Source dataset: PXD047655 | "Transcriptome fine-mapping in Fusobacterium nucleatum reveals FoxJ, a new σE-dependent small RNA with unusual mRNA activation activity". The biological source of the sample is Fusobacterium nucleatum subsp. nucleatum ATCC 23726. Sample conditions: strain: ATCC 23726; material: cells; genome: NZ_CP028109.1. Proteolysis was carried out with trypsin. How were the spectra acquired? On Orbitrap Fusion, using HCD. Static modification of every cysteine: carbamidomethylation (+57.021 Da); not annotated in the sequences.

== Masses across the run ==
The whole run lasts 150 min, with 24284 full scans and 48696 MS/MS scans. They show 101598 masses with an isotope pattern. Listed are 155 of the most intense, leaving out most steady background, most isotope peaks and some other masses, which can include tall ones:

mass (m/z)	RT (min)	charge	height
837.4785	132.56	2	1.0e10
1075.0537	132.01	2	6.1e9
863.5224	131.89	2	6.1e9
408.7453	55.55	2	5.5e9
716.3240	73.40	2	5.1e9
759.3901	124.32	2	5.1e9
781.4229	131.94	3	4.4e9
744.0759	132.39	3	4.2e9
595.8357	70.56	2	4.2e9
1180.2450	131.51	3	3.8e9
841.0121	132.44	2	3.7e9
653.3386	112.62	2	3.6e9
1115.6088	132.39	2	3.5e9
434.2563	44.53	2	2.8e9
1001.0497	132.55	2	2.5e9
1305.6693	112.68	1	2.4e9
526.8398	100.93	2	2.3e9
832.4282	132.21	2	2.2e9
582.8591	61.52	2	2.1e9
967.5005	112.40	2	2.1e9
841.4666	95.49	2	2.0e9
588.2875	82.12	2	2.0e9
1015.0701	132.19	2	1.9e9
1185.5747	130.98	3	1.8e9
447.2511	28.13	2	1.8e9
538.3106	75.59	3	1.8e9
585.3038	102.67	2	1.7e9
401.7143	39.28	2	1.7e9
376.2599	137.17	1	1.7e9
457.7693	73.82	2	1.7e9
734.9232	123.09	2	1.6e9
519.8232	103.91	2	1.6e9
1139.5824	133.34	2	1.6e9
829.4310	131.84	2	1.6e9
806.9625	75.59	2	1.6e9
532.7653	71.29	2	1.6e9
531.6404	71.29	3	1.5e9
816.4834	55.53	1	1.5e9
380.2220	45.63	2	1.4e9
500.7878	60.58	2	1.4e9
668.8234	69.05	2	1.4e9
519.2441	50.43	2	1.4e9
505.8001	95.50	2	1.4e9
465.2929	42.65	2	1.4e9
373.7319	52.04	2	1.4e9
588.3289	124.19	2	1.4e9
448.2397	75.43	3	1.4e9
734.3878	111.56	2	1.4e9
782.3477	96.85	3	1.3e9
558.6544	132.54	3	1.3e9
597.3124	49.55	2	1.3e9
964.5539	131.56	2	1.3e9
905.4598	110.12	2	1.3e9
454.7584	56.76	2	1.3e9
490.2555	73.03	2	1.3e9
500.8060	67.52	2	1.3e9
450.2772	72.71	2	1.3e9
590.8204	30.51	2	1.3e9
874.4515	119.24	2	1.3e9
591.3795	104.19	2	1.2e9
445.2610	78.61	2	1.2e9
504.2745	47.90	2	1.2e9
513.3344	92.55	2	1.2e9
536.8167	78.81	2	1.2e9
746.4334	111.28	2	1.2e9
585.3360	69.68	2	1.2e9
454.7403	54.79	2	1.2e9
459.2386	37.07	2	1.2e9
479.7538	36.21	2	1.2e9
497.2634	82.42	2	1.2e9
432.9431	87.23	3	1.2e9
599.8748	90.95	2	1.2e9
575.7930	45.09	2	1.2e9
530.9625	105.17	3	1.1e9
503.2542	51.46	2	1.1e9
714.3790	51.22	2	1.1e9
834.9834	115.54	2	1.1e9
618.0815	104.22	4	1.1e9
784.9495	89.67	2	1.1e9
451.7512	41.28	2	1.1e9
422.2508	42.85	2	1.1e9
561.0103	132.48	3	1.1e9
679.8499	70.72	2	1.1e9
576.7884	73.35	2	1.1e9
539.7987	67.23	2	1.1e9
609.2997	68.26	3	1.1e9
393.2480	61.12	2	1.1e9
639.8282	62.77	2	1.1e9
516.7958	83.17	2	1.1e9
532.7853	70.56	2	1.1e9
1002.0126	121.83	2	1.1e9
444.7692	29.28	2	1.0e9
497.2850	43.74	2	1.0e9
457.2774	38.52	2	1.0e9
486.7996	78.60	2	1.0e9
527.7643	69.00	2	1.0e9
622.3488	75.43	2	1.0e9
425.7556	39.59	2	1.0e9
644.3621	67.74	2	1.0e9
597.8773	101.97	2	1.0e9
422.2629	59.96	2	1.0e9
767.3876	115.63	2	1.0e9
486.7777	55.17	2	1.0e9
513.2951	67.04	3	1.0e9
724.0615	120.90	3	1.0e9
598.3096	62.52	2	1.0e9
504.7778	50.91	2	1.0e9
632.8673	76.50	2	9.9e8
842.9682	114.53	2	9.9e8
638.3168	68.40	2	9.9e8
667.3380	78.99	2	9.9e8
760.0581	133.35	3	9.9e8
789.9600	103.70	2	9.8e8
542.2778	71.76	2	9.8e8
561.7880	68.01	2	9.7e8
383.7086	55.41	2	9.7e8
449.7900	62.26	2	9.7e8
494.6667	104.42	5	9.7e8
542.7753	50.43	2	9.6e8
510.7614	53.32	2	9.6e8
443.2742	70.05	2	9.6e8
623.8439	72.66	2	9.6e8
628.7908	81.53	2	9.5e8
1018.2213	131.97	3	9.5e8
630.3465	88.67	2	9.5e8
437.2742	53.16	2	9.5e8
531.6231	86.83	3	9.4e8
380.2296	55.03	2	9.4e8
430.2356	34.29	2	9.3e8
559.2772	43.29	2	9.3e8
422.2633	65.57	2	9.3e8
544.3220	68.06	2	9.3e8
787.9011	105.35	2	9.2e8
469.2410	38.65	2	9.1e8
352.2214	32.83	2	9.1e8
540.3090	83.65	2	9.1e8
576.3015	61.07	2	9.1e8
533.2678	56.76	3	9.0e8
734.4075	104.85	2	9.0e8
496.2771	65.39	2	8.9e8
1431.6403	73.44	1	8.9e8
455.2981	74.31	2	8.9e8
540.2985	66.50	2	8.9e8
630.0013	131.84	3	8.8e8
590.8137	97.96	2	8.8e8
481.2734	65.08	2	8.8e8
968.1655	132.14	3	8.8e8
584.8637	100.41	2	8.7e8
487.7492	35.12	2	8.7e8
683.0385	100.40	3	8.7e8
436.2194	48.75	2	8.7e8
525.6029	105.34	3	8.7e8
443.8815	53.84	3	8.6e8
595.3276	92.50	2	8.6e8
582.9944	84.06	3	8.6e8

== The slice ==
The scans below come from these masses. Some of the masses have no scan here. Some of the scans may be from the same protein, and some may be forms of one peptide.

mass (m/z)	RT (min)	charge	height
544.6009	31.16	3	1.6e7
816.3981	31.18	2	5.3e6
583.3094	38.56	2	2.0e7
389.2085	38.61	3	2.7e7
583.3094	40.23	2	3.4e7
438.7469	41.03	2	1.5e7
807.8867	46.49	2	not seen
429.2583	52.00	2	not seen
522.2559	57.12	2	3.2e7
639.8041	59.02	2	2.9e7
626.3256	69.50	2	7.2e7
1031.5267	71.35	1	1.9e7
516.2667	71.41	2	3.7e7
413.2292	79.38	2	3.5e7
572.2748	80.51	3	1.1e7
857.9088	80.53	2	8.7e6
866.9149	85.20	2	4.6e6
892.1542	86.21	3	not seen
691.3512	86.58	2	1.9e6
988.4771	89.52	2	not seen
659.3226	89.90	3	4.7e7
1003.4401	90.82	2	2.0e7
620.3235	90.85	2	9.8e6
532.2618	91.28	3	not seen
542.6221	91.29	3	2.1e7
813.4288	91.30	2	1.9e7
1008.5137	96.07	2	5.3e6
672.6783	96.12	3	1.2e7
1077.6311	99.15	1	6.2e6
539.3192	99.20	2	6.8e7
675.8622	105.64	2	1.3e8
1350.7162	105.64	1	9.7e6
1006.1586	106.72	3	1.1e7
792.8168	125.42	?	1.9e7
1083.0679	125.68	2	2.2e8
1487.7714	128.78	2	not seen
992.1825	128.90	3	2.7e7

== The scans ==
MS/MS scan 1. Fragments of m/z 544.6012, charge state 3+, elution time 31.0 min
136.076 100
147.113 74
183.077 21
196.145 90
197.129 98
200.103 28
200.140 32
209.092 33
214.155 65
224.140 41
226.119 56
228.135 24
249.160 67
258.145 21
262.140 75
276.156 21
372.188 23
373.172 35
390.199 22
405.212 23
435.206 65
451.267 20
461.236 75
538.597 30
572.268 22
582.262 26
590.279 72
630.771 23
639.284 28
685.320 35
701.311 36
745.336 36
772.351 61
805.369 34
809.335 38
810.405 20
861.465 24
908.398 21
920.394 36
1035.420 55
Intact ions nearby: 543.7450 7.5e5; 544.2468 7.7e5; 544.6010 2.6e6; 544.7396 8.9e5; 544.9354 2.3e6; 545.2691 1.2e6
Interpretation: QIINKDDSQEAQDK - confident, 99%
Source protein: Tetratricopeptide repeat protein (HMPREF0397_0477, D5RB92)
Fragment assignments:
m/z 147.113: y1
m/z 200.103: AQ internal
m/z 200.140: IN-CO internal
m/z 214.155: a2
m/z 224.140: b2-H2O
m/z 228.135: IN internal
m/z 262.140: y2
m/z 372.188: y3-H2O
m/z 373.172: y3-NH3
m/z 390.199: y3
m/z 405.212: b7-H2O++
m/z 451.267: b4-H2O
m/z 461.236: y4
m/z 538.597: prec-H2O+++
m/z 572.268: y5-H2O
m/z 582.262: y10++
m/z 590.279: y5
m/z 630.771: y11-NH3++
m/z 639.284: y11++
m/z 701.311: y6-NH3
m/z 805.369: y7
m/z 810.405: b7-NH3
m/z 920.394: y8
m/z 1035.420: y9

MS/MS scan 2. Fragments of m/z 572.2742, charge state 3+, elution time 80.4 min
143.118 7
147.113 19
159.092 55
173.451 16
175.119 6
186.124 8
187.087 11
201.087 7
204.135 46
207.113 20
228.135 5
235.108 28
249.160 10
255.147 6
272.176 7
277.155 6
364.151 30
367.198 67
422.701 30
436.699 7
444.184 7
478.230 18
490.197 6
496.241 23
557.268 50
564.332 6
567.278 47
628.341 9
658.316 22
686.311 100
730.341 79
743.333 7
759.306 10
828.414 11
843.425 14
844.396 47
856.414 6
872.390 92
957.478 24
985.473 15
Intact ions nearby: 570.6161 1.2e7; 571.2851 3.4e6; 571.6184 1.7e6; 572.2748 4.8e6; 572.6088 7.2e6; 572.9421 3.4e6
Interpretation: LGRDDEWIYAEYGK - confident, 99%
Source protein: Tetratricopeptide repeat protein (HMPREF0397_0477, D5RB92)
Fragment assignments:
m/z 143.118: a2
m/z 147.113: y1
m/z 159.092: immonium W
m/z 186.124: y2-H2O
m/z 201.087: AE internal
m/z 204.135: y2
m/z 207.113: YA-CO internal
m/z 235.108: YA internal
m/z 249.160: IY-CO internal
m/z 277.155: IY internal
m/z 364.151: YAE internal
m/z 367.198: y3
m/z 436.699: b7++
m/z 444.184: GRDD internal
m/z 478.230: y4-H2O
m/z 496.241: y4
m/z 557.268: b5
m/z 567.278: y5
m/z 658.316: a6
m/z 686.311: b6
m/z 730.341: y6
m/z 843.425: y7
m/z 844.396: a7
m/z 872.390: b7
m/z 957.478: a8
m/z 985.473: b8

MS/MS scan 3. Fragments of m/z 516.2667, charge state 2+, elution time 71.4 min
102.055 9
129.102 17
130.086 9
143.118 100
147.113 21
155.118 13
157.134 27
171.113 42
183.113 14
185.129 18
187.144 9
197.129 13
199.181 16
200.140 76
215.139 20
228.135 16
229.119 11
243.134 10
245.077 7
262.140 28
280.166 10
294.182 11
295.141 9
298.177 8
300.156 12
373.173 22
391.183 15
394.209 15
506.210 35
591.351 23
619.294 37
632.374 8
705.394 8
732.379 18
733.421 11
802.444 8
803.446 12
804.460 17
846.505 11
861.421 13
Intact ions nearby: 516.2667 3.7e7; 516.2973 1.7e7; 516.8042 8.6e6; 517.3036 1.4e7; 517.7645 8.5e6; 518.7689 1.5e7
Interpretation: GLEILDEDK - confident, 99%
Source protein: Tetratricopeptide repeat protein (HMPREF0397_0477, D5RB92)
Fragment assignments:
m/z 102.055: immonium E
m/z 129.102: y1-H2O
m/z 130.086: y1-NH3
m/z 143.118: a2
m/z 147.113: y1
m/z 171.113: b2
m/z 215.139: LE-CO internal
m/z 229.119: LD internal
m/z 243.134: LE internal
m/z 245.077: DE internal
m/z 262.140: y2
m/z 300.156: b3
m/z 373.173: y3-H2O
m/z 391.183: y3
m/z 506.210: y4
m/z 619.294: y5
m/z 732.379: y6
m/z 861.421: y7

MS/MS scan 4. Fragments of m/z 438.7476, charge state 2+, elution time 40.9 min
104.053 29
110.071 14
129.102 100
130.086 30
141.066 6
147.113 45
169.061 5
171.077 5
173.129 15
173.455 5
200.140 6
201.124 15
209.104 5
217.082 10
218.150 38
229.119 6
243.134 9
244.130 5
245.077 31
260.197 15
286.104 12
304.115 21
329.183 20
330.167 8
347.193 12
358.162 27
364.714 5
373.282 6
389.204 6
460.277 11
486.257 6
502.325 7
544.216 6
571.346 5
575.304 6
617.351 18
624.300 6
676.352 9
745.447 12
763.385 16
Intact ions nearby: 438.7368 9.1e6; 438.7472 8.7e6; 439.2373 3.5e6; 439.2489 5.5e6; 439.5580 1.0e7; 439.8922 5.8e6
Interpretation: MKDELLK - confident, 99%
Source protein: Tetratricopeptide repeat protein (HMPREF0397_0477, D5RB92)
Fragment assignments:
m/z 104.053: immonium M
m/z 129.102: y1-H2O
m/z 130.086: y1-NH3
m/z 147.113: y1
m/z 260.197: y2
m/z 358.162: DEL internal
m/z 364.714: y6-NH3++
m/z 373.282: y3
m/z 486.257: KDEL internal
m/z 502.325: y4
m/z 617.351: y5
m/z 745.447: y6
Looks chimeric with: ISTDIEAK, 2+, precursor 438.74. Ions: b2 201.124, y2 218.150, y3 347.193, y4 460.277, y5 575.304, y6 676.352, y7 763.385

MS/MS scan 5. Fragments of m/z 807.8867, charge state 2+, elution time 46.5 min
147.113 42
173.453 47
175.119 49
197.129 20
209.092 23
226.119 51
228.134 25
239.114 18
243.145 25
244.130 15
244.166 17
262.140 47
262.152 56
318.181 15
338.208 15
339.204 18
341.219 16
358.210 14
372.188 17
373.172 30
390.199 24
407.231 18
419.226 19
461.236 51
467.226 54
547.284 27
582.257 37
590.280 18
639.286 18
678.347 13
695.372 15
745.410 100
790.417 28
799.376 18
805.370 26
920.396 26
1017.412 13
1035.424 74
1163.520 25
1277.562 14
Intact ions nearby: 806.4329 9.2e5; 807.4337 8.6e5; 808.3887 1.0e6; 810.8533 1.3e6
Relative to scan 1, this peptide measures about 17.02 Da lighter. Shared peaks include scan 1's y3, y4, y5, y7, y8, y9, y10++ and y11++.
Interpretation: (pyro)-QIINKDDSQEAQDK - confident, 99%
Source protein: Tetratricopeptide repeat protein (HMPREF0397_0477, D5RB92)
Fragment assignments:
m/z 147.113: y1
m/z 197.129: a2
m/z 228.134: IN internal
m/z 243.145: NK internal
m/z 244.130: y2-H2O
m/z 262.140: y2
m/z 338.208: b3
m/z 341.219: IIN internal
m/z 372.188: y3-H2O
m/z 373.172: y3-NH3
m/z 390.199: y3
m/z 461.236: y4
m/z 582.257: y10++
m/z 590.280: y5
m/z 639.286: y11++
m/z 678.347: b6-NH3
m/z 695.372: b6
m/z 799.376: prec-NH3++
m/z 805.370: y7
m/z 920.396: y8
m/z 1017.412: y9-H2O
m/z 1035.424: y9
m/z 1163.520: y10
m/z 1277.562: y11

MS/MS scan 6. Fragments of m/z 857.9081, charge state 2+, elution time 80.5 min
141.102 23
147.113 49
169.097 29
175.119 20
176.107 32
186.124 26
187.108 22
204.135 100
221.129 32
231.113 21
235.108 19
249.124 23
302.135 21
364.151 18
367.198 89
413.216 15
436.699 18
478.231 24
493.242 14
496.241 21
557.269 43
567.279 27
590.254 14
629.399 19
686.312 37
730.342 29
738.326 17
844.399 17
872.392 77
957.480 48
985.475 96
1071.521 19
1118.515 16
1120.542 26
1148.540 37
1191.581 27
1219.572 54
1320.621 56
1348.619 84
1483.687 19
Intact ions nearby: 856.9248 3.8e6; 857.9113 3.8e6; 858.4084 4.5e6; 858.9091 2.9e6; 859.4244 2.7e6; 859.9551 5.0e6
The same neutral mass as scan 2, at another charge and at about the same time. The peaks in common include scan 2's b7++, b8, y1, y2, y3, y4, y5 and y6.
Interpretation: LGRDDEWIYAEYGK - confident, 99%
Source protein: Tetratricopeptide repeat protein (HMPREF0397_0477, D5RB92)
Fragment assignments:
m/z 147.113: y1
m/z 186.124: y2-H2O
m/z 187.108: y2-NH3
m/z 204.135: y2
m/z 235.108: YA internal
m/z 364.151: YAE internal
m/z 367.198: y3
m/z 413.216: y7-H2O++
m/z 436.699: b7++
m/z 478.231: y4-H2O
m/z 493.242: b8++
m/z 496.241: y4
m/z 557.269: b5
m/z 567.279: y5
m/z 686.312: b6
m/z 730.342: y6
m/z 844.399: a7
m/z 872.392: b7
m/z 957.480: a8
m/z 985.475: b8
m/z 1120.542: a9
m/z 1148.540: b9
m/z 1191.581: a10
m/z 1219.572: b10
m/z 1320.621: a11
m/z 1348.619: b11

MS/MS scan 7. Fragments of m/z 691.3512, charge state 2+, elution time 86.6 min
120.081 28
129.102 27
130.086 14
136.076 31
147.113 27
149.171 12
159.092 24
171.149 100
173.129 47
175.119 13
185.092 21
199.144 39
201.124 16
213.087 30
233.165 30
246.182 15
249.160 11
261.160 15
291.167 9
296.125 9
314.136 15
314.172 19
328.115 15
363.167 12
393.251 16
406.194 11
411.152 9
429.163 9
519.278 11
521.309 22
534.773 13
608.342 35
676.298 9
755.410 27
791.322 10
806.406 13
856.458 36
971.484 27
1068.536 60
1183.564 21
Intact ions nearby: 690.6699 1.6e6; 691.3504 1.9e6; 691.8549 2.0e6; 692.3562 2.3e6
Interpretation: VVDPDTFSGAFVK - confident, 99%
Source protein: CRISPR-associated protein Cas5 (cas5, D5RD28)
Fragment assignments:
m/z 120.081: immonium F
m/z 129.102: y1-H2O
m/z 130.086: y1-NH3
m/z 147.113: y1
m/z 171.149: a2
m/z 185.092: DP-CO internal
m/z 199.144: b2
m/z 213.087: DP internal
m/z 246.182: y2
m/z 296.125: PDT-H2O internal
m/z 314.136: PDT internal
m/z 314.172: b3
m/z 328.115: DPD internal
m/z 363.167: FSGA internal
m/z 393.251: y3
m/z 429.163: DPDT internal
m/z 521.309: y5
m/z 534.773: y10++
m/z 608.342: y6
m/z 755.410: y7
m/z 856.458: y8
m/z 971.484: y9
m/z 1068.536: y10
m/z 1183.564: y11
Looks chimeric with: SINGGFGMVLDGSK, 2+, precursor 691.34. Ions: b2 201.124, y3 291.167, y4 406.194, y5 519.278, y8 806.406

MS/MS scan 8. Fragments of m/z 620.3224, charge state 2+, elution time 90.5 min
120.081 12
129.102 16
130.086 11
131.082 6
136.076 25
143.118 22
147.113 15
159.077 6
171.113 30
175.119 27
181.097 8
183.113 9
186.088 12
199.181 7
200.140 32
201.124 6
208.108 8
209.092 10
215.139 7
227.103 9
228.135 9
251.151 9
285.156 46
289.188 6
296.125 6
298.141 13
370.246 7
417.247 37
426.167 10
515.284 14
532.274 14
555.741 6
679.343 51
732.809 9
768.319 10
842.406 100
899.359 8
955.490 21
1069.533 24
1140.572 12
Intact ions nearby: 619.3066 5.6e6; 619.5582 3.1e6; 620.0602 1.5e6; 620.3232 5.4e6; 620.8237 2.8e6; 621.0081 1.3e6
Interpretation: VANIYFDLER - confident, 99%
Source protein: Tetratricopeptide repeat protein (HMPREF0397_0477, D5RB92)
Fragment assignments:
m/z 120.081: immonium F
m/z 136.076: immonium Y
m/z 143.118: a2
m/z 171.113: b2
m/z 175.119: y1
m/z 186.088: AN internal
m/z 200.140: NI-CO internal
m/z 228.135: NI internal
m/z 285.156: b3
m/z 417.247: y3
m/z 426.167: YFD internal
m/z 532.274: y4
m/z 679.343: y5
m/z 842.406: y6
m/z 955.490: y7
m/z 1069.533: y8
m/z 1140.572: y9

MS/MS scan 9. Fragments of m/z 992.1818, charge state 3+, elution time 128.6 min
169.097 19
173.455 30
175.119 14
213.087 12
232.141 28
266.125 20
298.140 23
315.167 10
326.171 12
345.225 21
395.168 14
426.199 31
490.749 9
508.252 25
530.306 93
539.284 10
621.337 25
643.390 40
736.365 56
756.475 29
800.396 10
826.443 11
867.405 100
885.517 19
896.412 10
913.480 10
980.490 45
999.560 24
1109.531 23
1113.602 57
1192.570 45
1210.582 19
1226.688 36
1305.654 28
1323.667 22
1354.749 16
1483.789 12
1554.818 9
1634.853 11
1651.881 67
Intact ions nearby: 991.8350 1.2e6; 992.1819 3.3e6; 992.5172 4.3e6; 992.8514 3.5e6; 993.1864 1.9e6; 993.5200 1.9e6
Interpretation: HQEIIDMIETLPAEQLNNELIGQLGR - confident, 99%
Source protein: Tetratricopeptide repeat protein (HMPREF0397_0477, D5RB92)
Fragment assignments:
m/z 169.097: PA internal
m/z 175.119: y1
m/z 232.141: y2
m/z 266.125: b2
m/z 298.140: PAE internal
m/z 345.225: y3
m/z 395.168: b3
m/z 426.199: PAEQ internal
m/z 490.749: b8++
m/z 508.252: b4
m/z 530.306: y5
m/z 539.284: PAEQL internal
m/z 621.337: b5
m/z 643.390: y6
m/z 736.365: b6
m/z 756.475: y7
m/z 826.443: y15++
m/z 867.405: b7
m/z 885.517: y8
m/z 980.490: b8
m/z 999.560: y9
m/z 1109.531: b9
m/z 1113.602: y10
m/z 1192.570: b10-H2O
m/z 1210.582: b10
m/z 1226.688: y11
m/z 1305.654: b11-H2O
m/z 1323.667: b11
m/z 1354.749: y12
m/z 1483.789: y13
m/z 1554.818: y14
m/z 1634.853: y15-NH3
m/z 1651.881: y15

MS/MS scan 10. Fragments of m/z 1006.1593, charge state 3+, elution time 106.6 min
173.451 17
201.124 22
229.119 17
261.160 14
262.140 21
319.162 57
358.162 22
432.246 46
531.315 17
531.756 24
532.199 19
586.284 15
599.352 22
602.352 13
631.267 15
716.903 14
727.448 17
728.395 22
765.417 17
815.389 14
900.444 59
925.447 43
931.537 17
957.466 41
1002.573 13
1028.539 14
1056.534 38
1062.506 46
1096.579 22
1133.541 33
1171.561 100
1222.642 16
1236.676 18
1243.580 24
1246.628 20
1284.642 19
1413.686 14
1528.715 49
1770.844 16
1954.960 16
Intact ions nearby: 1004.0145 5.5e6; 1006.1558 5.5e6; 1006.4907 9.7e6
Interpretation: RLSLEEGDGVDLEDLELAHCYAVLGDK - possible, 50% or RLSLEEGDGVDLEDIELAHCYAVLGDK - possible, 50%
Mass alone cannot separate the I and L versions.
Source protein: Tetratricopeptide repeat protein (HMPREF0397_0477, D5RB92)
Fragment assignments (first sequence):
m/z 201.124: LS internal
m/z 229.119: DL internal
m/z 262.140: y2
m/z 319.162: y3
m/z 358.162: DLE internal
m/z 432.246: y4
m/z 531.315: y5
m/z 531.756: y9++
m/z 532.199: AHCY internal
m/z 586.284: b11++
m/z 599.352: b5
m/z 602.352: y6
m/z 728.395: b6
m/z 765.417: y7
m/z 900.444: b8
m/z 925.447: y8
m/z 957.466: b9
m/z 1028.539: a10
m/z 1056.534: b10
m/z 1062.506: y9
m/z 1133.541: y10
m/z 1171.561: b11
m/z 1243.580: b22++
m/z 1246.628: y11
m/z 1284.642: b12
m/z 1413.686: b13
m/z 1528.715: b14
m/z 1770.844: b16
m/z 1954.960: b18

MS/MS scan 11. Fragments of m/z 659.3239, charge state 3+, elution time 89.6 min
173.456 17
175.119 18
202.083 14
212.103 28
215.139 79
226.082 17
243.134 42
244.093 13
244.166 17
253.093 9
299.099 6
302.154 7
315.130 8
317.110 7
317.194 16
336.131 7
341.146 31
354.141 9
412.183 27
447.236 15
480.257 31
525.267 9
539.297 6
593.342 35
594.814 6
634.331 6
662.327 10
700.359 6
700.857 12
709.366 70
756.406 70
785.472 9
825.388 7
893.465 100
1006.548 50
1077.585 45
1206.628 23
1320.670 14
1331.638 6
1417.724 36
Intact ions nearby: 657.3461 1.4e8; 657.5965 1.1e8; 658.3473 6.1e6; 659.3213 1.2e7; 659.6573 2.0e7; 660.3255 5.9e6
Interpretation: IENSDPNEALHYLYAAR - confident, 99%
Source protein: Tetratricopeptide repeat protein (HMPREF0397_0477, D5RB92)
Fragment assignments:
m/z 175.119: y1
m/z 202.083: NS internal
m/z 212.103: PN internal
m/z 215.139: a2
m/z 226.082: EN-H2O internal
m/z 243.134: b2
m/z 244.093: EN internal
m/z 299.099: NSD-H2O internal
m/z 315.130: NEA internal
m/z 317.110: NSD internal
m/z 317.194: y3
m/z 341.146: PNE internal
m/z 412.183: PNEA internal
m/z 447.236: y7++
m/z 480.257: y4
m/z 525.267: PNEAL internal
m/z 539.297: y9++
m/z 593.342: y5
m/z 594.814: y10-H2O++
m/z 662.327: PNEALH internal
m/z 700.359: y12-H2O++
m/z 700.857: y12-NH3++
m/z 709.366: y12++
m/z 756.406: y6
m/z 893.465: y7
m/z 1006.548: y8
m/z 1077.585: y9
m/z 1206.628: y10
m/z 1320.670: y11
m/z 1417.724: y12

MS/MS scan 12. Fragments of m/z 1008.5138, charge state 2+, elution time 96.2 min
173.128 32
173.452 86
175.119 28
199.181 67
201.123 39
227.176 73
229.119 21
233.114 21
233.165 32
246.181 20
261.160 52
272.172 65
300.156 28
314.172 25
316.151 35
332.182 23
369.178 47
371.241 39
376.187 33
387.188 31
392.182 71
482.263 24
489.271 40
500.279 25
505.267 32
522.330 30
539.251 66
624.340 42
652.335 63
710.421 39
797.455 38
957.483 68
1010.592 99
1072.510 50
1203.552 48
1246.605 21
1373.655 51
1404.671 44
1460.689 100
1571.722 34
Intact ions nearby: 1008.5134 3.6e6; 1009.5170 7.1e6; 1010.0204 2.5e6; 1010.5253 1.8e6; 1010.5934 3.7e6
Interpretation: LSLDALGTYAESDEYLKK - possible, 60%
Source protein: Tetratricopeptide repeat protein (HMPREF0397_0477, D5RB92), if the peptide is right
Fragment assignments:
m/z 173.128: a2
m/z 201.123: b2
m/z 482.263: b5-H2O
m/z 500.279: b5

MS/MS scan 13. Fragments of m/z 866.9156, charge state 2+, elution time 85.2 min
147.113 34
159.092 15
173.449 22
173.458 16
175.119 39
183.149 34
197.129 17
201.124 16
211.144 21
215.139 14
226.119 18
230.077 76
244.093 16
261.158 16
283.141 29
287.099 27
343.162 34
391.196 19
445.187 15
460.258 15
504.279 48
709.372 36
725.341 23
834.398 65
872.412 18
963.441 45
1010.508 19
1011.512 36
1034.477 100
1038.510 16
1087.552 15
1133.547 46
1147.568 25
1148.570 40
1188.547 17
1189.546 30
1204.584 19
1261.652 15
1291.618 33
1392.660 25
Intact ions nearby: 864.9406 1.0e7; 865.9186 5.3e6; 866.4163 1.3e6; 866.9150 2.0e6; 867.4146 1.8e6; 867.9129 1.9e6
Interpretation: NDGWIHSQIGWTYR - probable, 90%
Source protein: Tetratricopeptide repeat protein (HMPREF0397_0477, D5RB92)
Fragment assignments:
m/z 159.092: immonium W
m/z 175.119: y1
m/z 230.077: b2
m/z 287.099: b3
m/z 1010.508: y8
m/z 1034.477: b9-NH3
m/z 1147.568: y9

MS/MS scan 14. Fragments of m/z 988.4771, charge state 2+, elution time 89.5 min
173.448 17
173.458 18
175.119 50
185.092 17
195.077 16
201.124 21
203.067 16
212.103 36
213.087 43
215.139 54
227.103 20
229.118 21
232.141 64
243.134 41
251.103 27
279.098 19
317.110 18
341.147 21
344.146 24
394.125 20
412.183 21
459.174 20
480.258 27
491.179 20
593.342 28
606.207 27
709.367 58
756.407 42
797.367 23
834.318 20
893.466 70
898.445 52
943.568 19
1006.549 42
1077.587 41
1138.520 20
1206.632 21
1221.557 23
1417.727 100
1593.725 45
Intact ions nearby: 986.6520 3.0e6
Same neutral mass as scan 11, in a different charge state and at about the same time. Recurring here: that scan's y5, y6, y7, y8, y9, y10, y12 and y12++.
Interpretation: IENSDPNEALHYLYAAR - confident, 99%
Source protein: Tetratricopeptide repeat protein (HMPREF0397_0477, D5RB92)
Fragment assignments:
m/z 175.119: y1
m/z 185.092: DP-CO internal
m/z 203.067: SD internal
m/z 212.103: PN internal
m/z 213.087: DP internal
m/z 215.139: a2
m/z 243.134: b2
m/z 317.110: NSD internal
m/z 341.147: PNE internal
m/z 412.183: PNEA internal
m/z 480.258: y4
m/z 593.342: y5
m/z 709.367: y12++
m/z 756.407: y6
m/z 893.466: y7
m/z 1006.549: y8
m/z 1077.587: y9
m/z 1206.632: y10
m/z 1417.727: y12

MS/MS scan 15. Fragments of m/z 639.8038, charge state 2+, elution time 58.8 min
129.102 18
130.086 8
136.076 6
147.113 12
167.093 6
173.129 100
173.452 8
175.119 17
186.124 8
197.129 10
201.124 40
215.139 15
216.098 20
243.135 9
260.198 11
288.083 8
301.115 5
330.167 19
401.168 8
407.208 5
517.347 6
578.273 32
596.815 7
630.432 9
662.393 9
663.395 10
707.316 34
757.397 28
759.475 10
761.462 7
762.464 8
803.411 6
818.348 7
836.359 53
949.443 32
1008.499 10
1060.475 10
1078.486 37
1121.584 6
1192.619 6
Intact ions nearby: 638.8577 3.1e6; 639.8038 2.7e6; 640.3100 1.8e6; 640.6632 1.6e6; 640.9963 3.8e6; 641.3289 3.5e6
Interpretation: SIELEEGNTMR - possible, 50% or SIEIEEGNTMR - possible, 50%
Mass alone cannot separate the I and L versions.
Source protein: Tetratricopeptide repeat protein (HMPREF0397_0477, D5RB92)
Fragment assignments (first sequence):
m/z 173.129: a2
m/z 175.119: y1
m/z 201.124: b2
m/z 215.139: IE-CO internal
m/z 216.098: NT internal
m/z 243.135: IE internal
m/z 301.115: EGN internal
m/z 330.167: b3
m/z 407.208: y3
m/z 578.273: y5
m/z 707.316: y6
m/z 818.348: y7-H2O
m/z 836.359: y7
m/z 949.443: y8
m/z 1060.475: y9-H2O
m/z 1078.486: y9

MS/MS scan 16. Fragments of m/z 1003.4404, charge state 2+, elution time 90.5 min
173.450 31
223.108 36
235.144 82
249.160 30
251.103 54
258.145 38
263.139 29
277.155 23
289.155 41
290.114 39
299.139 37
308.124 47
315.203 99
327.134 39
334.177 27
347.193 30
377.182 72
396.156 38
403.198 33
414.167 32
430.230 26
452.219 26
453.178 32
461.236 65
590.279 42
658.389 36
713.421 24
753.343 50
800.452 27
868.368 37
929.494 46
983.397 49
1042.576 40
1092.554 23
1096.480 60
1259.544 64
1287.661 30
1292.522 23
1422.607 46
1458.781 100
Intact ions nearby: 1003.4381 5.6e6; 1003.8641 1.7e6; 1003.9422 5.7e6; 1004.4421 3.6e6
Interpretation: IGYSYYYLDDYENAEK - confident, 99%
Source protein: Tetratricopeptide repeat protein (HMPREF0397_0477, D5RB92)
Fragment assignments:
m/z 258.145: y2-H2O
m/z 290.114: GYS-H2O internal
m/z 308.124: GYS internal
m/z 334.177: b3
m/z 347.193: y3
m/z 396.156: YSY-H2O internal
m/z 403.198: b4-H2O
m/z 414.167: YSY internal
m/z 461.236: y4
m/z 590.279: y5
m/z 753.343: y6
m/z 868.368: y7
m/z 983.397: y8
m/z 1096.480: y9
m/z 1259.544: y10
m/z 1422.607: y11

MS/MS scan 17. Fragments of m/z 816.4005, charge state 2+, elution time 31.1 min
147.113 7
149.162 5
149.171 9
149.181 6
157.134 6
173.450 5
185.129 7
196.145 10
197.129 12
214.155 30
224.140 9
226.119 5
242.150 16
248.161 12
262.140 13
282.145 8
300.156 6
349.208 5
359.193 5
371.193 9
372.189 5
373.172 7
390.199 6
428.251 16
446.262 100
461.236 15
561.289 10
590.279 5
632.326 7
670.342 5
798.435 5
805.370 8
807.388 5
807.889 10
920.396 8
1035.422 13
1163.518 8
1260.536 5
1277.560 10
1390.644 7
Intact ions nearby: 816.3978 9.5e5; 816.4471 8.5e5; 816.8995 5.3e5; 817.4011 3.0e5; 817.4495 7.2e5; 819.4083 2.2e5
The same neutral mass as scan 1, at another charge and at about the same time. Shared peaks include scan 1's y1, y2, y3, y4, y5, y7, y8 and y9.
Interpretation: QIINKDDSQEAQDK - confident, 99%
Source protein: Tetratricopeptide repeat protein (HMPREF0397_0477, D5RB92)
Fragment assignments:
m/z 147.113: y1
m/z 214.155: a2
m/z 224.140: b2-H2O
m/z 242.150: b2
m/z 262.140: y2
m/z 372.189: y3-H2O
m/z 373.172: y3-NH3
m/z 390.199: y3
m/z 461.236: y4
m/z 590.279: y5
m/z 805.370: y7
m/z 807.388: prec-H2O++
m/z 807.889: prec-NH3++
m/z 920.396: y8
m/z 1035.422: y9
m/z 1163.518: y10
m/z 1260.536: y11-NH3
m/z 1277.560: y11
m/z 1390.644: y12

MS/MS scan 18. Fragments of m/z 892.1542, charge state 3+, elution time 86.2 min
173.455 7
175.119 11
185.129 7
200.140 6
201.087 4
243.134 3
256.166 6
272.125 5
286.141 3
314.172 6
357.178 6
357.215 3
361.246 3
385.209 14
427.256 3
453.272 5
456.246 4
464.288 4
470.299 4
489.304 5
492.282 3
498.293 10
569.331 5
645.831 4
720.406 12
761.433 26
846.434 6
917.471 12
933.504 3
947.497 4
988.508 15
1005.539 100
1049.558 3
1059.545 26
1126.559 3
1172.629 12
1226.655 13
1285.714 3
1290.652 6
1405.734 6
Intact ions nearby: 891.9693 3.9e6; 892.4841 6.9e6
Interpretation: not identified

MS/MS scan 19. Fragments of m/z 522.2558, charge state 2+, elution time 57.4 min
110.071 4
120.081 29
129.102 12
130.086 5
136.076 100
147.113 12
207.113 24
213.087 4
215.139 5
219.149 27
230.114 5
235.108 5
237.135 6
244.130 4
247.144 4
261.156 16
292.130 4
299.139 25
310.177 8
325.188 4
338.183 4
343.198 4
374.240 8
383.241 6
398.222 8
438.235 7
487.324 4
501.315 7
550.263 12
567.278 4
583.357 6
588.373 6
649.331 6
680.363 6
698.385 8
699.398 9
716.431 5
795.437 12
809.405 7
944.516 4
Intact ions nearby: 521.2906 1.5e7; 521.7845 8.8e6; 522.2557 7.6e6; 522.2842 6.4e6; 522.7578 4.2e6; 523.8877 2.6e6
Interpretation: AYELEGAYK - confident, 99%
Source protein: Tetratricopeptide repeat protein (HMPREF0397_0477, D5RB92)
Fragment assignments:
m/z 129.102: y1-H2O
m/z 130.086: y1-NH3
m/z 136.076: immonium Y
m/z 147.113: y1
m/z 207.113: a2
m/z 235.108: b2
m/z 292.130: GAY internal
m/z 310.177: y2
m/z 438.235: y4
m/z 567.278: y5
m/z 680.363: y6
m/z 809.405: y7
Looks chimeric with: YYQTLINK, 2+, precursor 521.78. Ions: y2 261.156, y3 374.240, y4 487.324, y5 588.373, y6 716.431

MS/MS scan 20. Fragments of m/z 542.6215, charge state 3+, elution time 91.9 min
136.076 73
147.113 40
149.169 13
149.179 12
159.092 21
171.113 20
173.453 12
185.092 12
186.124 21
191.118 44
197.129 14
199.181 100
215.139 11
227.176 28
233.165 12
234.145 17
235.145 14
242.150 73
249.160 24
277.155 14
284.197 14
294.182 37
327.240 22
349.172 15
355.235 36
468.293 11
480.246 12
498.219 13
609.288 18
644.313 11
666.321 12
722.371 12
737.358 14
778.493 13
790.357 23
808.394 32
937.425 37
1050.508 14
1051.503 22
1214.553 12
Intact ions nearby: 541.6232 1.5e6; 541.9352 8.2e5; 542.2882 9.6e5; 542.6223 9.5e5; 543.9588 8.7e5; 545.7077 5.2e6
Interpretation: LLGKYEEALEADFK - confident, 99%
Source protein: Tetratricopeptide repeat protein (HMPREF0397_0477, D5RB92)
Fragment assignments:
m/z 136.076: immonium Y
m/z 147.113: y1
m/z 171.113: LG internal
m/z 186.124: GK internal
m/z 199.181: a2
m/z 227.176: b2
m/z 277.155: y2-NH3
m/z 284.197: b3
m/z 294.182: y2
m/z 480.246: y4
m/z 609.288: y5
m/z 722.371: y6
m/z 1051.503: y9
m/z 1214.553: y10

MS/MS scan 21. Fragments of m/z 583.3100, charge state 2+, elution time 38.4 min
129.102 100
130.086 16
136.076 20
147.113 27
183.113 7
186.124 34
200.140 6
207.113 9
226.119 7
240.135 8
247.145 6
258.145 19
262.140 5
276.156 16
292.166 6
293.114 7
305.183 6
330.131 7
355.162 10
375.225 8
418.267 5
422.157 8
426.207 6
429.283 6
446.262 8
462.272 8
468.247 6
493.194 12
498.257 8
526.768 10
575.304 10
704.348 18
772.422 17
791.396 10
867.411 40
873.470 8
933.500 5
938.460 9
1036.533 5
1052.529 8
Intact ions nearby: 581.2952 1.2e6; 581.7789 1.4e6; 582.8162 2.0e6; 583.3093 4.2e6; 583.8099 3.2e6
Interpretation: LGKYEEAVEK - confident, 98%
Source protein: Tetratricopeptide repeat protein (HMPREF0397_0477, D5RB92)
Fragment assignments:
m/z 129.102: y1-H2O
m/z 130.086: y1-NH3
m/z 136.076: immonium Y
m/z 147.113: y1
m/z 186.124: GK internal
m/z 258.145: y2-H2O
m/z 276.156: y2
m/z 292.166: KY internal
m/z 293.114: YE internal
m/z 330.131: EEA internal
m/z 375.225: y3
m/z 422.157: YEE internal
m/z 446.262: y4
m/z 462.272: b4
m/z 493.194: YEEA internal
m/z 498.257: y8++
m/z 526.768: y9++
m/z 575.304: y5
m/z 704.348: y6
m/z 791.396: b7
m/z 867.411: y7
m/z 1052.529: y9

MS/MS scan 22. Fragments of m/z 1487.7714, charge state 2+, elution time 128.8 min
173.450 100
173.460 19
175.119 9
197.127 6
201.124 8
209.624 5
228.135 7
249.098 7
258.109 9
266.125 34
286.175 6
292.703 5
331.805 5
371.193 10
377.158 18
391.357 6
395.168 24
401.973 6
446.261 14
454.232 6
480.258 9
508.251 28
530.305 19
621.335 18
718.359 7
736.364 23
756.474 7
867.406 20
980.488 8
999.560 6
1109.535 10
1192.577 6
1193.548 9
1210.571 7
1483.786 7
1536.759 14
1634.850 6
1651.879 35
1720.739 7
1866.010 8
Same neutral mass as scan 9, in a different charge state and at about the same time. Shared peaks include scan 9's b9, b10, y1, y5, y7, y9, y13 and y15.
Interpretation: HQEIIDMIETLPAEQLNNELIGQLGR - confident, 99%
Source protein: Tetratricopeptide repeat protein (HMPREF0397_0477, D5RB92)
Fragment assignments:
m/z 175.119: y1
m/z 228.135: LN internal
m/z 249.098: b2-NH3
m/z 258.109: QE internal
m/z 266.125: b2
m/z 371.193: QEI internal
m/z 377.158: b3-H2O
m/z 395.168: b3
m/z 480.258: a4
m/z 508.251: b4
m/z 530.305: y5
m/z 621.335: b5
m/z 718.359: b6-H2O
m/z 736.364: b6
m/z 756.474: y7
m/z 867.406: b7
m/z 980.488: b8
m/z 999.560: y9
m/z 1109.535: b9
m/z 1192.577: b10-H2O
m/z 1193.548: b10-NH3
m/z 1210.571: b10
m/z 1483.786: y13
m/z 1634.850: y15-NH3
m/z 1651.879: y15
m/z 1866.010: y17

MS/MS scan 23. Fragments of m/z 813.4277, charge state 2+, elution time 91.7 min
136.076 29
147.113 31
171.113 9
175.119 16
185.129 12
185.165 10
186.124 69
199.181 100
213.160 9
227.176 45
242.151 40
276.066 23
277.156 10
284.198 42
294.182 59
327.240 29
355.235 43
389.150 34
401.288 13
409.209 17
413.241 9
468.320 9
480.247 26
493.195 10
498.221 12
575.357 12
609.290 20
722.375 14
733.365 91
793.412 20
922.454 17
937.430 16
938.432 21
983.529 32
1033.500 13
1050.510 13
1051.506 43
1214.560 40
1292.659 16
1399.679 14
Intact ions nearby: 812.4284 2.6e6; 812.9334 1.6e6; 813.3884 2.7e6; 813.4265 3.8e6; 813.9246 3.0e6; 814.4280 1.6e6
Same neutral mass as scan 20, in a different charge state and at about the same time. The peaks in common include that scan's b3, y1, y2, y4, y5, y6, y9 and y10.
Interpretation: LLGKYEEALEADFK - confident, 99%
Source protein: Tetratricopeptide repeat protein (HMPREF0397_0477, D5RB92)
Fragment assignments:
m/z 136.076: immonium Y
m/z 147.113: y1
m/z 171.113: LG internal
m/z 185.129: AL internal
m/z 186.124: GK internal
m/z 199.181: a2
m/z 227.176: b2
m/z 277.156: y2-NH3
m/z 284.198: b3
m/z 294.182: y2
m/z 409.209: y3
m/z 480.247: y4
m/z 493.195: YEEA internal
m/z 575.357: b5
m/z 609.290: y5
m/z 722.375: y6
m/z 793.412: y7
m/z 922.454: y8
m/z 1051.506: y9
m/z 1214.560: y10
m/z 1399.679: y12

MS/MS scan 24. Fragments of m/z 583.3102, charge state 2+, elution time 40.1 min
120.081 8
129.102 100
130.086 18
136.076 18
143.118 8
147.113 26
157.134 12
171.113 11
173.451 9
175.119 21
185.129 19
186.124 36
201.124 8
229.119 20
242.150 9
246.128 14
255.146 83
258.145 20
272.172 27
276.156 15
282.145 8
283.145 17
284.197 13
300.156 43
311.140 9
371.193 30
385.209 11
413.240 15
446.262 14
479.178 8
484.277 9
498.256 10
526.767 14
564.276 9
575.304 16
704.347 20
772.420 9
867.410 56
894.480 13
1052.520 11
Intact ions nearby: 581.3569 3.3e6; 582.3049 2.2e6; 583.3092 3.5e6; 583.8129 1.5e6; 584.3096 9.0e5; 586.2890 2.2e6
Interpretation: LGKYEEGIEK - likely, 65% or LGKYEEAVEK - unlikely, 35%
More than one peptide fits the precursor and some of the fragments.
Source protein: Tetratricopeptide repeat protein (HMPREF0397_0477, D5RB92), if the peptide is right
Fragment assignments (first sequence):
m/z 129.102: y1-H2O
m/z 130.086: y1-NH3
m/z 136.076: immonium Y
m/z 143.118: a2
m/z 147.113: y1
m/z 171.113: b2
m/z 258.145: y2-H2O
m/z 276.156: y2
m/z 282.145: EGI-H2O internal
m/z 300.156: EGI internal
m/z 446.262: y4
m/z 479.178: YEEG internal
m/z 498.256: y8++
m/z 526.767: y9++
m/z 575.304: y5
m/z 704.347: y6
m/z 867.410: y7
m/z 1052.520: y9

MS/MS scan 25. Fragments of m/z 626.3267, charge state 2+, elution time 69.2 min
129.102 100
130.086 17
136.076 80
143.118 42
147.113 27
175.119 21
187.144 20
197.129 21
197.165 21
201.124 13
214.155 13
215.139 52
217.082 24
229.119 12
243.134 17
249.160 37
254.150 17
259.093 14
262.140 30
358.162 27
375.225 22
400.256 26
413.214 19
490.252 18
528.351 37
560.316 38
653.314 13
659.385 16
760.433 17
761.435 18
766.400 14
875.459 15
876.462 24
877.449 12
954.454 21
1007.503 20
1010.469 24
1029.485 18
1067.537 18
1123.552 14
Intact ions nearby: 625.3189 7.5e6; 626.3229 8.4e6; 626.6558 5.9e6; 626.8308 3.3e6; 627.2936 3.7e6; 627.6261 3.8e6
Interpretation: KIEDLYDLDK - confident, 99%
Source protein: Tetratricopeptide repeat protein (HMPREF0397_0477, D5RB92)
Fragment assignments:
m/z 129.102: y1-H2O
m/z 130.086: y1-NH3
m/z 136.076: immonium Y
m/z 147.113: y1
m/z 262.140: y2
m/z 358.162: IED internal
m/z 375.225: y3
m/z 490.252: y4
m/z 653.314: y5
m/z 766.400: y6
m/z 1010.469: y8
m/z 1123.552: y9
Looks chimeric with: ELMDTVGLSQR, 2+, precursor 624.82. Ions: y1 175.119, b2 243.134, y5 560.316, y6 659.385, y7 760.433, y8 875.459

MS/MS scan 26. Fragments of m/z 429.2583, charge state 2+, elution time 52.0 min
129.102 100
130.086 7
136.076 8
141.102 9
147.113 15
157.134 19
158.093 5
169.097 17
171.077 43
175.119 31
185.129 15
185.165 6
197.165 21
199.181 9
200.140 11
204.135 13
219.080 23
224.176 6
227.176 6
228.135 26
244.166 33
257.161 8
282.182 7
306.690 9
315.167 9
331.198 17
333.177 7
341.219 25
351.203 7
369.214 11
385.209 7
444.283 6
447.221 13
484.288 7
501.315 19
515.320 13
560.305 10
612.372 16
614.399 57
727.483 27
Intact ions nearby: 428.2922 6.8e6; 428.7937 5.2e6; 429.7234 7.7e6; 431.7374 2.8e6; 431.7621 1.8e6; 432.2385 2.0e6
Interpretation: IAIINEGK - confident, 99%
Source protein: ABC transporter, ATP-binding protein (rbsA, D5RDK3)
Fragment assignments:
m/z 129.102: y1-H2O
m/z 130.086: y1-NH3
m/z 147.113: y1
m/z 157.134: a2
m/z 185.129: b2
m/z 204.135: y2
m/z 315.167: y3-H2O
m/z 333.177: y3
m/z 447.221: y4
m/z 560.305: y5

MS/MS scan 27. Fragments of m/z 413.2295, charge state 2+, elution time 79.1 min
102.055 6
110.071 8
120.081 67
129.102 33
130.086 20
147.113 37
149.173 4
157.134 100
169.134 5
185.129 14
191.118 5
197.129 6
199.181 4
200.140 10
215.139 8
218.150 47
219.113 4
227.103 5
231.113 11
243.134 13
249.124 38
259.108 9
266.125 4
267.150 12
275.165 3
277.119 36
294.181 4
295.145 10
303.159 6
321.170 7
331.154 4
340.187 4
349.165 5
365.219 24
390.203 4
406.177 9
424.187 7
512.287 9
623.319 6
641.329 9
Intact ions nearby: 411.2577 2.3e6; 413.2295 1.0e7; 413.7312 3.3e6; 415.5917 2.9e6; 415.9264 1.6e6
Interpretation: ALEFFAK - confident, 99%
Source protein: Tetratricopeptide repeat protein (HMPREF0397_0477, D5RB92)
Fragment assignments:
m/z 102.055: immonium E
m/z 120.081: immonium F
m/z 129.102: y1-H2O
m/z 130.086: y1-NH3
m/z 147.113: y1
m/z 157.134: a2
m/z 185.129: b2
m/z 191.118: FA-CO internal
m/z 200.140: y2-H2O
m/z 215.139: LE-CO internal
m/z 218.150: y2
m/z 219.113: FA internal
m/z 243.134: LE internal
m/z 249.124: EF-CO internal
m/z 259.108: EF-H2O internal
m/z 267.150: FF-CO internal
m/z 277.119: EF internal
m/z 295.145: FF internal
m/z 321.170: y5++
m/z 365.219: y3
m/z 390.203: LEF internal
m/z 406.177: EFF-H2O internal
m/z 424.187: EFF internal
m/z 512.287: y4
m/z 623.319: y5-H2O
m/z 641.329: y5

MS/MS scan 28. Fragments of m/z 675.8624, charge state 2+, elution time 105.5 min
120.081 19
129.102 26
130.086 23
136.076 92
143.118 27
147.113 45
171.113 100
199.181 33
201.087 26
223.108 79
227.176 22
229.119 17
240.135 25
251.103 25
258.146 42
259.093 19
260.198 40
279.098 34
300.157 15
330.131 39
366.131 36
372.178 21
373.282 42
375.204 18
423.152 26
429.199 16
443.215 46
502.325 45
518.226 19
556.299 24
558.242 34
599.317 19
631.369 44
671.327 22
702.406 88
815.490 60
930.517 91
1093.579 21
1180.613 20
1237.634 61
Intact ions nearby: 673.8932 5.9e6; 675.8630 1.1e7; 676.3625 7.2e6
Interpretation: IGSYDLAEELLK - confident, 99%
Source protein: Tetratricopeptide repeat protein (HMPREF0397_0477, D5RB92)
Fragment assignments:
m/z 129.102: y1-H2O
m/z 130.086: y1-NH3
m/z 136.076: immonium Y
m/z 143.118: a2
m/z 147.113: y1
m/z 171.113: b2
m/z 199.181: LL-CO internal
m/z 201.087: AE internal
m/z 223.108: SY-CO internal
m/z 227.176: LL internal
m/z 229.119: DL internal
m/z 240.135: b3-H2O
m/z 251.103: SY internal
m/z 258.146: b3
m/z 259.093: EE internal
m/z 260.198: y2
m/z 279.098: YD internal
m/z 300.157: DLA internal
m/z 330.131: AEE internal
m/z 366.131: SYD internal
m/z 372.178: EEL internal
m/z 373.282: y3
m/z 423.152: GSYD internal
m/z 429.199: DLAE internal
m/z 443.215: LAEE internal
m/z 502.325: y4
m/z 518.226: b5-H2O
m/z 631.369: y5
m/z 702.406: y6
m/z 815.490: y7
m/z 930.517: y8
m/z 1093.579: y9
m/z 1180.613: y10
m/z 1237.634: y11

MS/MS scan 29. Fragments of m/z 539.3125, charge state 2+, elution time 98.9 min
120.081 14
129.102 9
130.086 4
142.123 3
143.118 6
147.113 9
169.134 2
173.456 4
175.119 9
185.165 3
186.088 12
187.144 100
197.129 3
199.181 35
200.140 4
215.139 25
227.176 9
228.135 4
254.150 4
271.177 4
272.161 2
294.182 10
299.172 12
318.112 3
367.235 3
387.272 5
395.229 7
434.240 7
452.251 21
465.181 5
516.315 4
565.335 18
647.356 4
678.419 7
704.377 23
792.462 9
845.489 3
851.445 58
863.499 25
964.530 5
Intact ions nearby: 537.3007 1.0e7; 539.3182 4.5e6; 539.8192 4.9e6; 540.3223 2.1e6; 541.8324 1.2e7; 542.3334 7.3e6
Interpretation: IIFGMEVIR - probable, 95%
Source protein: ABC transporter, ATP-binding protein (rbsA, D5RDK3)
Fragment assignments:
m/z 120.081: immonium F
m/z 175.119: y1
m/z 199.181: a2
m/z 227.176: b2
m/z 271.177: y2-NH3
m/z 318.112: GME internal
m/z 387.272: y3
m/z 465.181: FGME internal
m/z 516.315: y4
m/z 647.356: y5
m/z 704.377: y6
m/z 851.445: y7
m/z 964.530: y8
Looks chimeric with: TLANIIGTFK, 2+, precursor 539.32. Ions: y1 147.113, b2 215.139, y2 294.182, y3 395.229, y4 452.251, y5 565.335, y6 678.419, y7 792.462, y8 863.499

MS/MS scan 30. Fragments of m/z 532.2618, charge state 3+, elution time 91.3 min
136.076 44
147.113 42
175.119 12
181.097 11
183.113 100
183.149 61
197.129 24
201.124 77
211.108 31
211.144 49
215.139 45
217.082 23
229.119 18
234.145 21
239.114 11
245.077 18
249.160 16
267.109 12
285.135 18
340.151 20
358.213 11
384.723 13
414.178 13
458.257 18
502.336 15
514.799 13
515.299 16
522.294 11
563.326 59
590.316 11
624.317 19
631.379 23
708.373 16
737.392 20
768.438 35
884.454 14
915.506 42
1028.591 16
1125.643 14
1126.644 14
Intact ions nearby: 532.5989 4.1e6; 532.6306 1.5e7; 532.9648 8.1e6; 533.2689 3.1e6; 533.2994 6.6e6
Interpretation: NNLMTHFFGEGISK - probable, 90%
Source protein: ABC transporter, ATP-binding protein (rbsA, D5RDK3)
Fragment assignments:
m/z 147.113: y1
m/z 234.145: y2
m/z 590.316: y6
m/z 737.392: y7
m/z 884.454: y8

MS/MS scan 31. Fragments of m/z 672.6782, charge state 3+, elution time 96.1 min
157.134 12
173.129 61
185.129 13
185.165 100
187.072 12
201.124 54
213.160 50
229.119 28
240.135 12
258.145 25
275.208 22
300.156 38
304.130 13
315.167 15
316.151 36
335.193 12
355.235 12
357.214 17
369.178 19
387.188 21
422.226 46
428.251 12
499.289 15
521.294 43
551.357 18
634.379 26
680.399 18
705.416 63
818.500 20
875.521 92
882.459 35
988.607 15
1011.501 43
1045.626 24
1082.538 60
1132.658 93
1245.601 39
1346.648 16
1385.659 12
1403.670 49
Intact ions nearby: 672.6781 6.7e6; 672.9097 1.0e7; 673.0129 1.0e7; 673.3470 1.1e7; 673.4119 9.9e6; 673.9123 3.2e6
Interpretation: LSLDALGTYAESDEYLKK - confident, 99%
Source protein: Tetratricopeptide repeat protein (HMPREF0397_0477, D5RB92)
Fragment assignments:
m/z 173.129: a2
m/z 201.124: b2
m/z 275.208: y2
m/z 300.156: LDA internal
m/z 316.151: SLD internal
m/z 387.188: SLDA internal
m/z 551.357: y4
m/z 680.399: y5
m/z 882.459: y7
m/z 1011.501: y8
m/z 1082.538: y9
m/z 1245.601: y10
m/z 1346.648: y11
m/z 1385.659: y12-H2O
m/z 1403.670: y12
Looks chimeric with: VLSGLGIAIVSTSK, 2+, precursor 672.91. Ions: b2 213.160, y3 335.193, b4 357.214, y4 422.226, y5 521.294, y6 634.379, y7 705.416, y8 818.500, y9 875.521, y10 988.607, y11 1045.626, y12 1132.658

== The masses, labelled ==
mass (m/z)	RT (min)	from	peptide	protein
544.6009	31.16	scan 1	QIINKDDSQEAQDK	Tetratricopeptide repeat protein (D5RB92)
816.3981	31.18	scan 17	QIINKDDSQEAQDK	Tetratricopeptide repeat protein (D5RB92)
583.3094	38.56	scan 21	LGKYEEAVEK	Tetratricopeptide repeat protein (D5RB92)
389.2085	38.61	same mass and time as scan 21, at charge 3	LGKYEEAVEK	Tetratricopeptide repeat protein (D5RB92)
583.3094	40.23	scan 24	LGKYEEGIEK (uncertain)	Tetratricopeptide repeat protein (D5RB92), if the peptide is right
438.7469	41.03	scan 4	MKDELLK	Tetratricopeptide repeat protein (D5RB92)
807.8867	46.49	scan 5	(pyro)-QIINKDDSQEAQDK	Tetratricopeptide repeat protein (D5RB92)
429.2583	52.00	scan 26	IAIINEGK	rbsA
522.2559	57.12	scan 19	AYELEGAYK	Tetratricopeptide repeat protein (D5RB92)
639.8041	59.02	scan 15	SIELEEGNTMR (I or L uncertain)	Tetratricopeptide repeat protein (D5RB92)
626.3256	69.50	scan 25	KIEDLYDLDK	Tetratricopeptide repeat protein (D5RB92)
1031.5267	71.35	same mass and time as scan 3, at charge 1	GLEILDEDK	Tetratricopeptide repeat protein (D5RB92)
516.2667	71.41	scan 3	GLEILDEDK	Tetratricopeptide repeat protein (D5RB92)
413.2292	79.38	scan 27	ALEFFAK	Tetratricopeptide repeat protein (D5RB92)
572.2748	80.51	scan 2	LGRDDEWIYAEYGK	Tetratricopeptide repeat protein (D5RB92)
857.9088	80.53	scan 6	LGRDDEWIYAEYGK	Tetratricopeptide repeat protein (D5RB92)
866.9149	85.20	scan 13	NDGWIHSQIGWTYR	Tetratricopeptide repeat protein (D5RB92)
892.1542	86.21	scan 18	unknown	-
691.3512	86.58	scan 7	VVDPDTFSGAFVK	cas5
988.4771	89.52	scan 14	IENSDPNEALHYLYAAR	Tetratricopeptide repeat protein (D5RB92)
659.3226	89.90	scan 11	IENSDPNEALHYLYAAR	Tetratricopeptide repeat protein (D5RB92)
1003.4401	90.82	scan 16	IGYSYYYLDDYENAEK	Tetratricopeptide repeat protein (D5RB92)
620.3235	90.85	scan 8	VANIYFDLER	Tetratricopeptide repeat protein (D5RB92)
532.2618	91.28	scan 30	NNLMTHFFGEGISK	rbsA
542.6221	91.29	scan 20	LLGKYEEALEADFK	Tetratricopeptide repeat protein (D5RB92)
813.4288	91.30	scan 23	LLGKYEEALEADFK	Tetratricopeptide repeat protein (D5RB92)
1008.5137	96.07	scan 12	LSLDALGTYAESDEYLKK (uncertain)	Tetratricopeptide repeat protein (D5RB92), if the peptide is right
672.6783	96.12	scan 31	LSLDALGTYAESDEYLKK	Tetratricopeptide repeat protein (D5RB92)
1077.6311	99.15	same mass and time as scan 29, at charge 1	IIFGMEVIR	rbsA
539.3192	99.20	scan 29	IIFGMEVIR	rbsA
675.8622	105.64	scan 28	IGSYDLAEELLK	Tetratricopeptide repeat protein (D5RB92)
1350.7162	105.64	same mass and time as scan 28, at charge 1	IGSYDLAEELLK	Tetratricopeptide repeat protein (D5RB92)
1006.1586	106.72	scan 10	RLSLEEGDGVDLEDLELAHCYAVLGDK (I or L uncertain)	Tetratricopeptide repeat protein (D5RB92)
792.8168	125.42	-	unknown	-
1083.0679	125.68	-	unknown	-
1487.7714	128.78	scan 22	HQEIIDMIETLPAEQLNNELIGQLGR	Tetratricopeptide repeat protein (D5RB92)
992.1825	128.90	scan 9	HQEIIDMIETLPAEQLNNELIGQLGR	Tetratricopeptide repeat protein (D5RB92)

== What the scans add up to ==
- Scans 1, 2, 3, 4, 5, 6, 8, 9, 10, 11, 13, 14, 15, 16, 17, 19, 20, 21, 22, 23, 25, 27, 28 and 31: 18 peptides of Tetratricopeptide repeat protein (HMPREF0397_0477, D5RB92). These scans cover residues 1-43, 60-70, 75-90, 119-132, 164-175, 217-244, 317-330, 341-347, 589-597, 619-635, 684-693, 704-712, 730-739, 745-771 and 780-797 of its 813 residues. Scans 12 and 24 may belong here too.
- Scans 26, 29 and 30: 3 peptides of ABC transporter, ATP-binding protein (rbsA, D5RDK3). These scans cover residues 50-58, 115-128 and 495-502 of its 527 residues.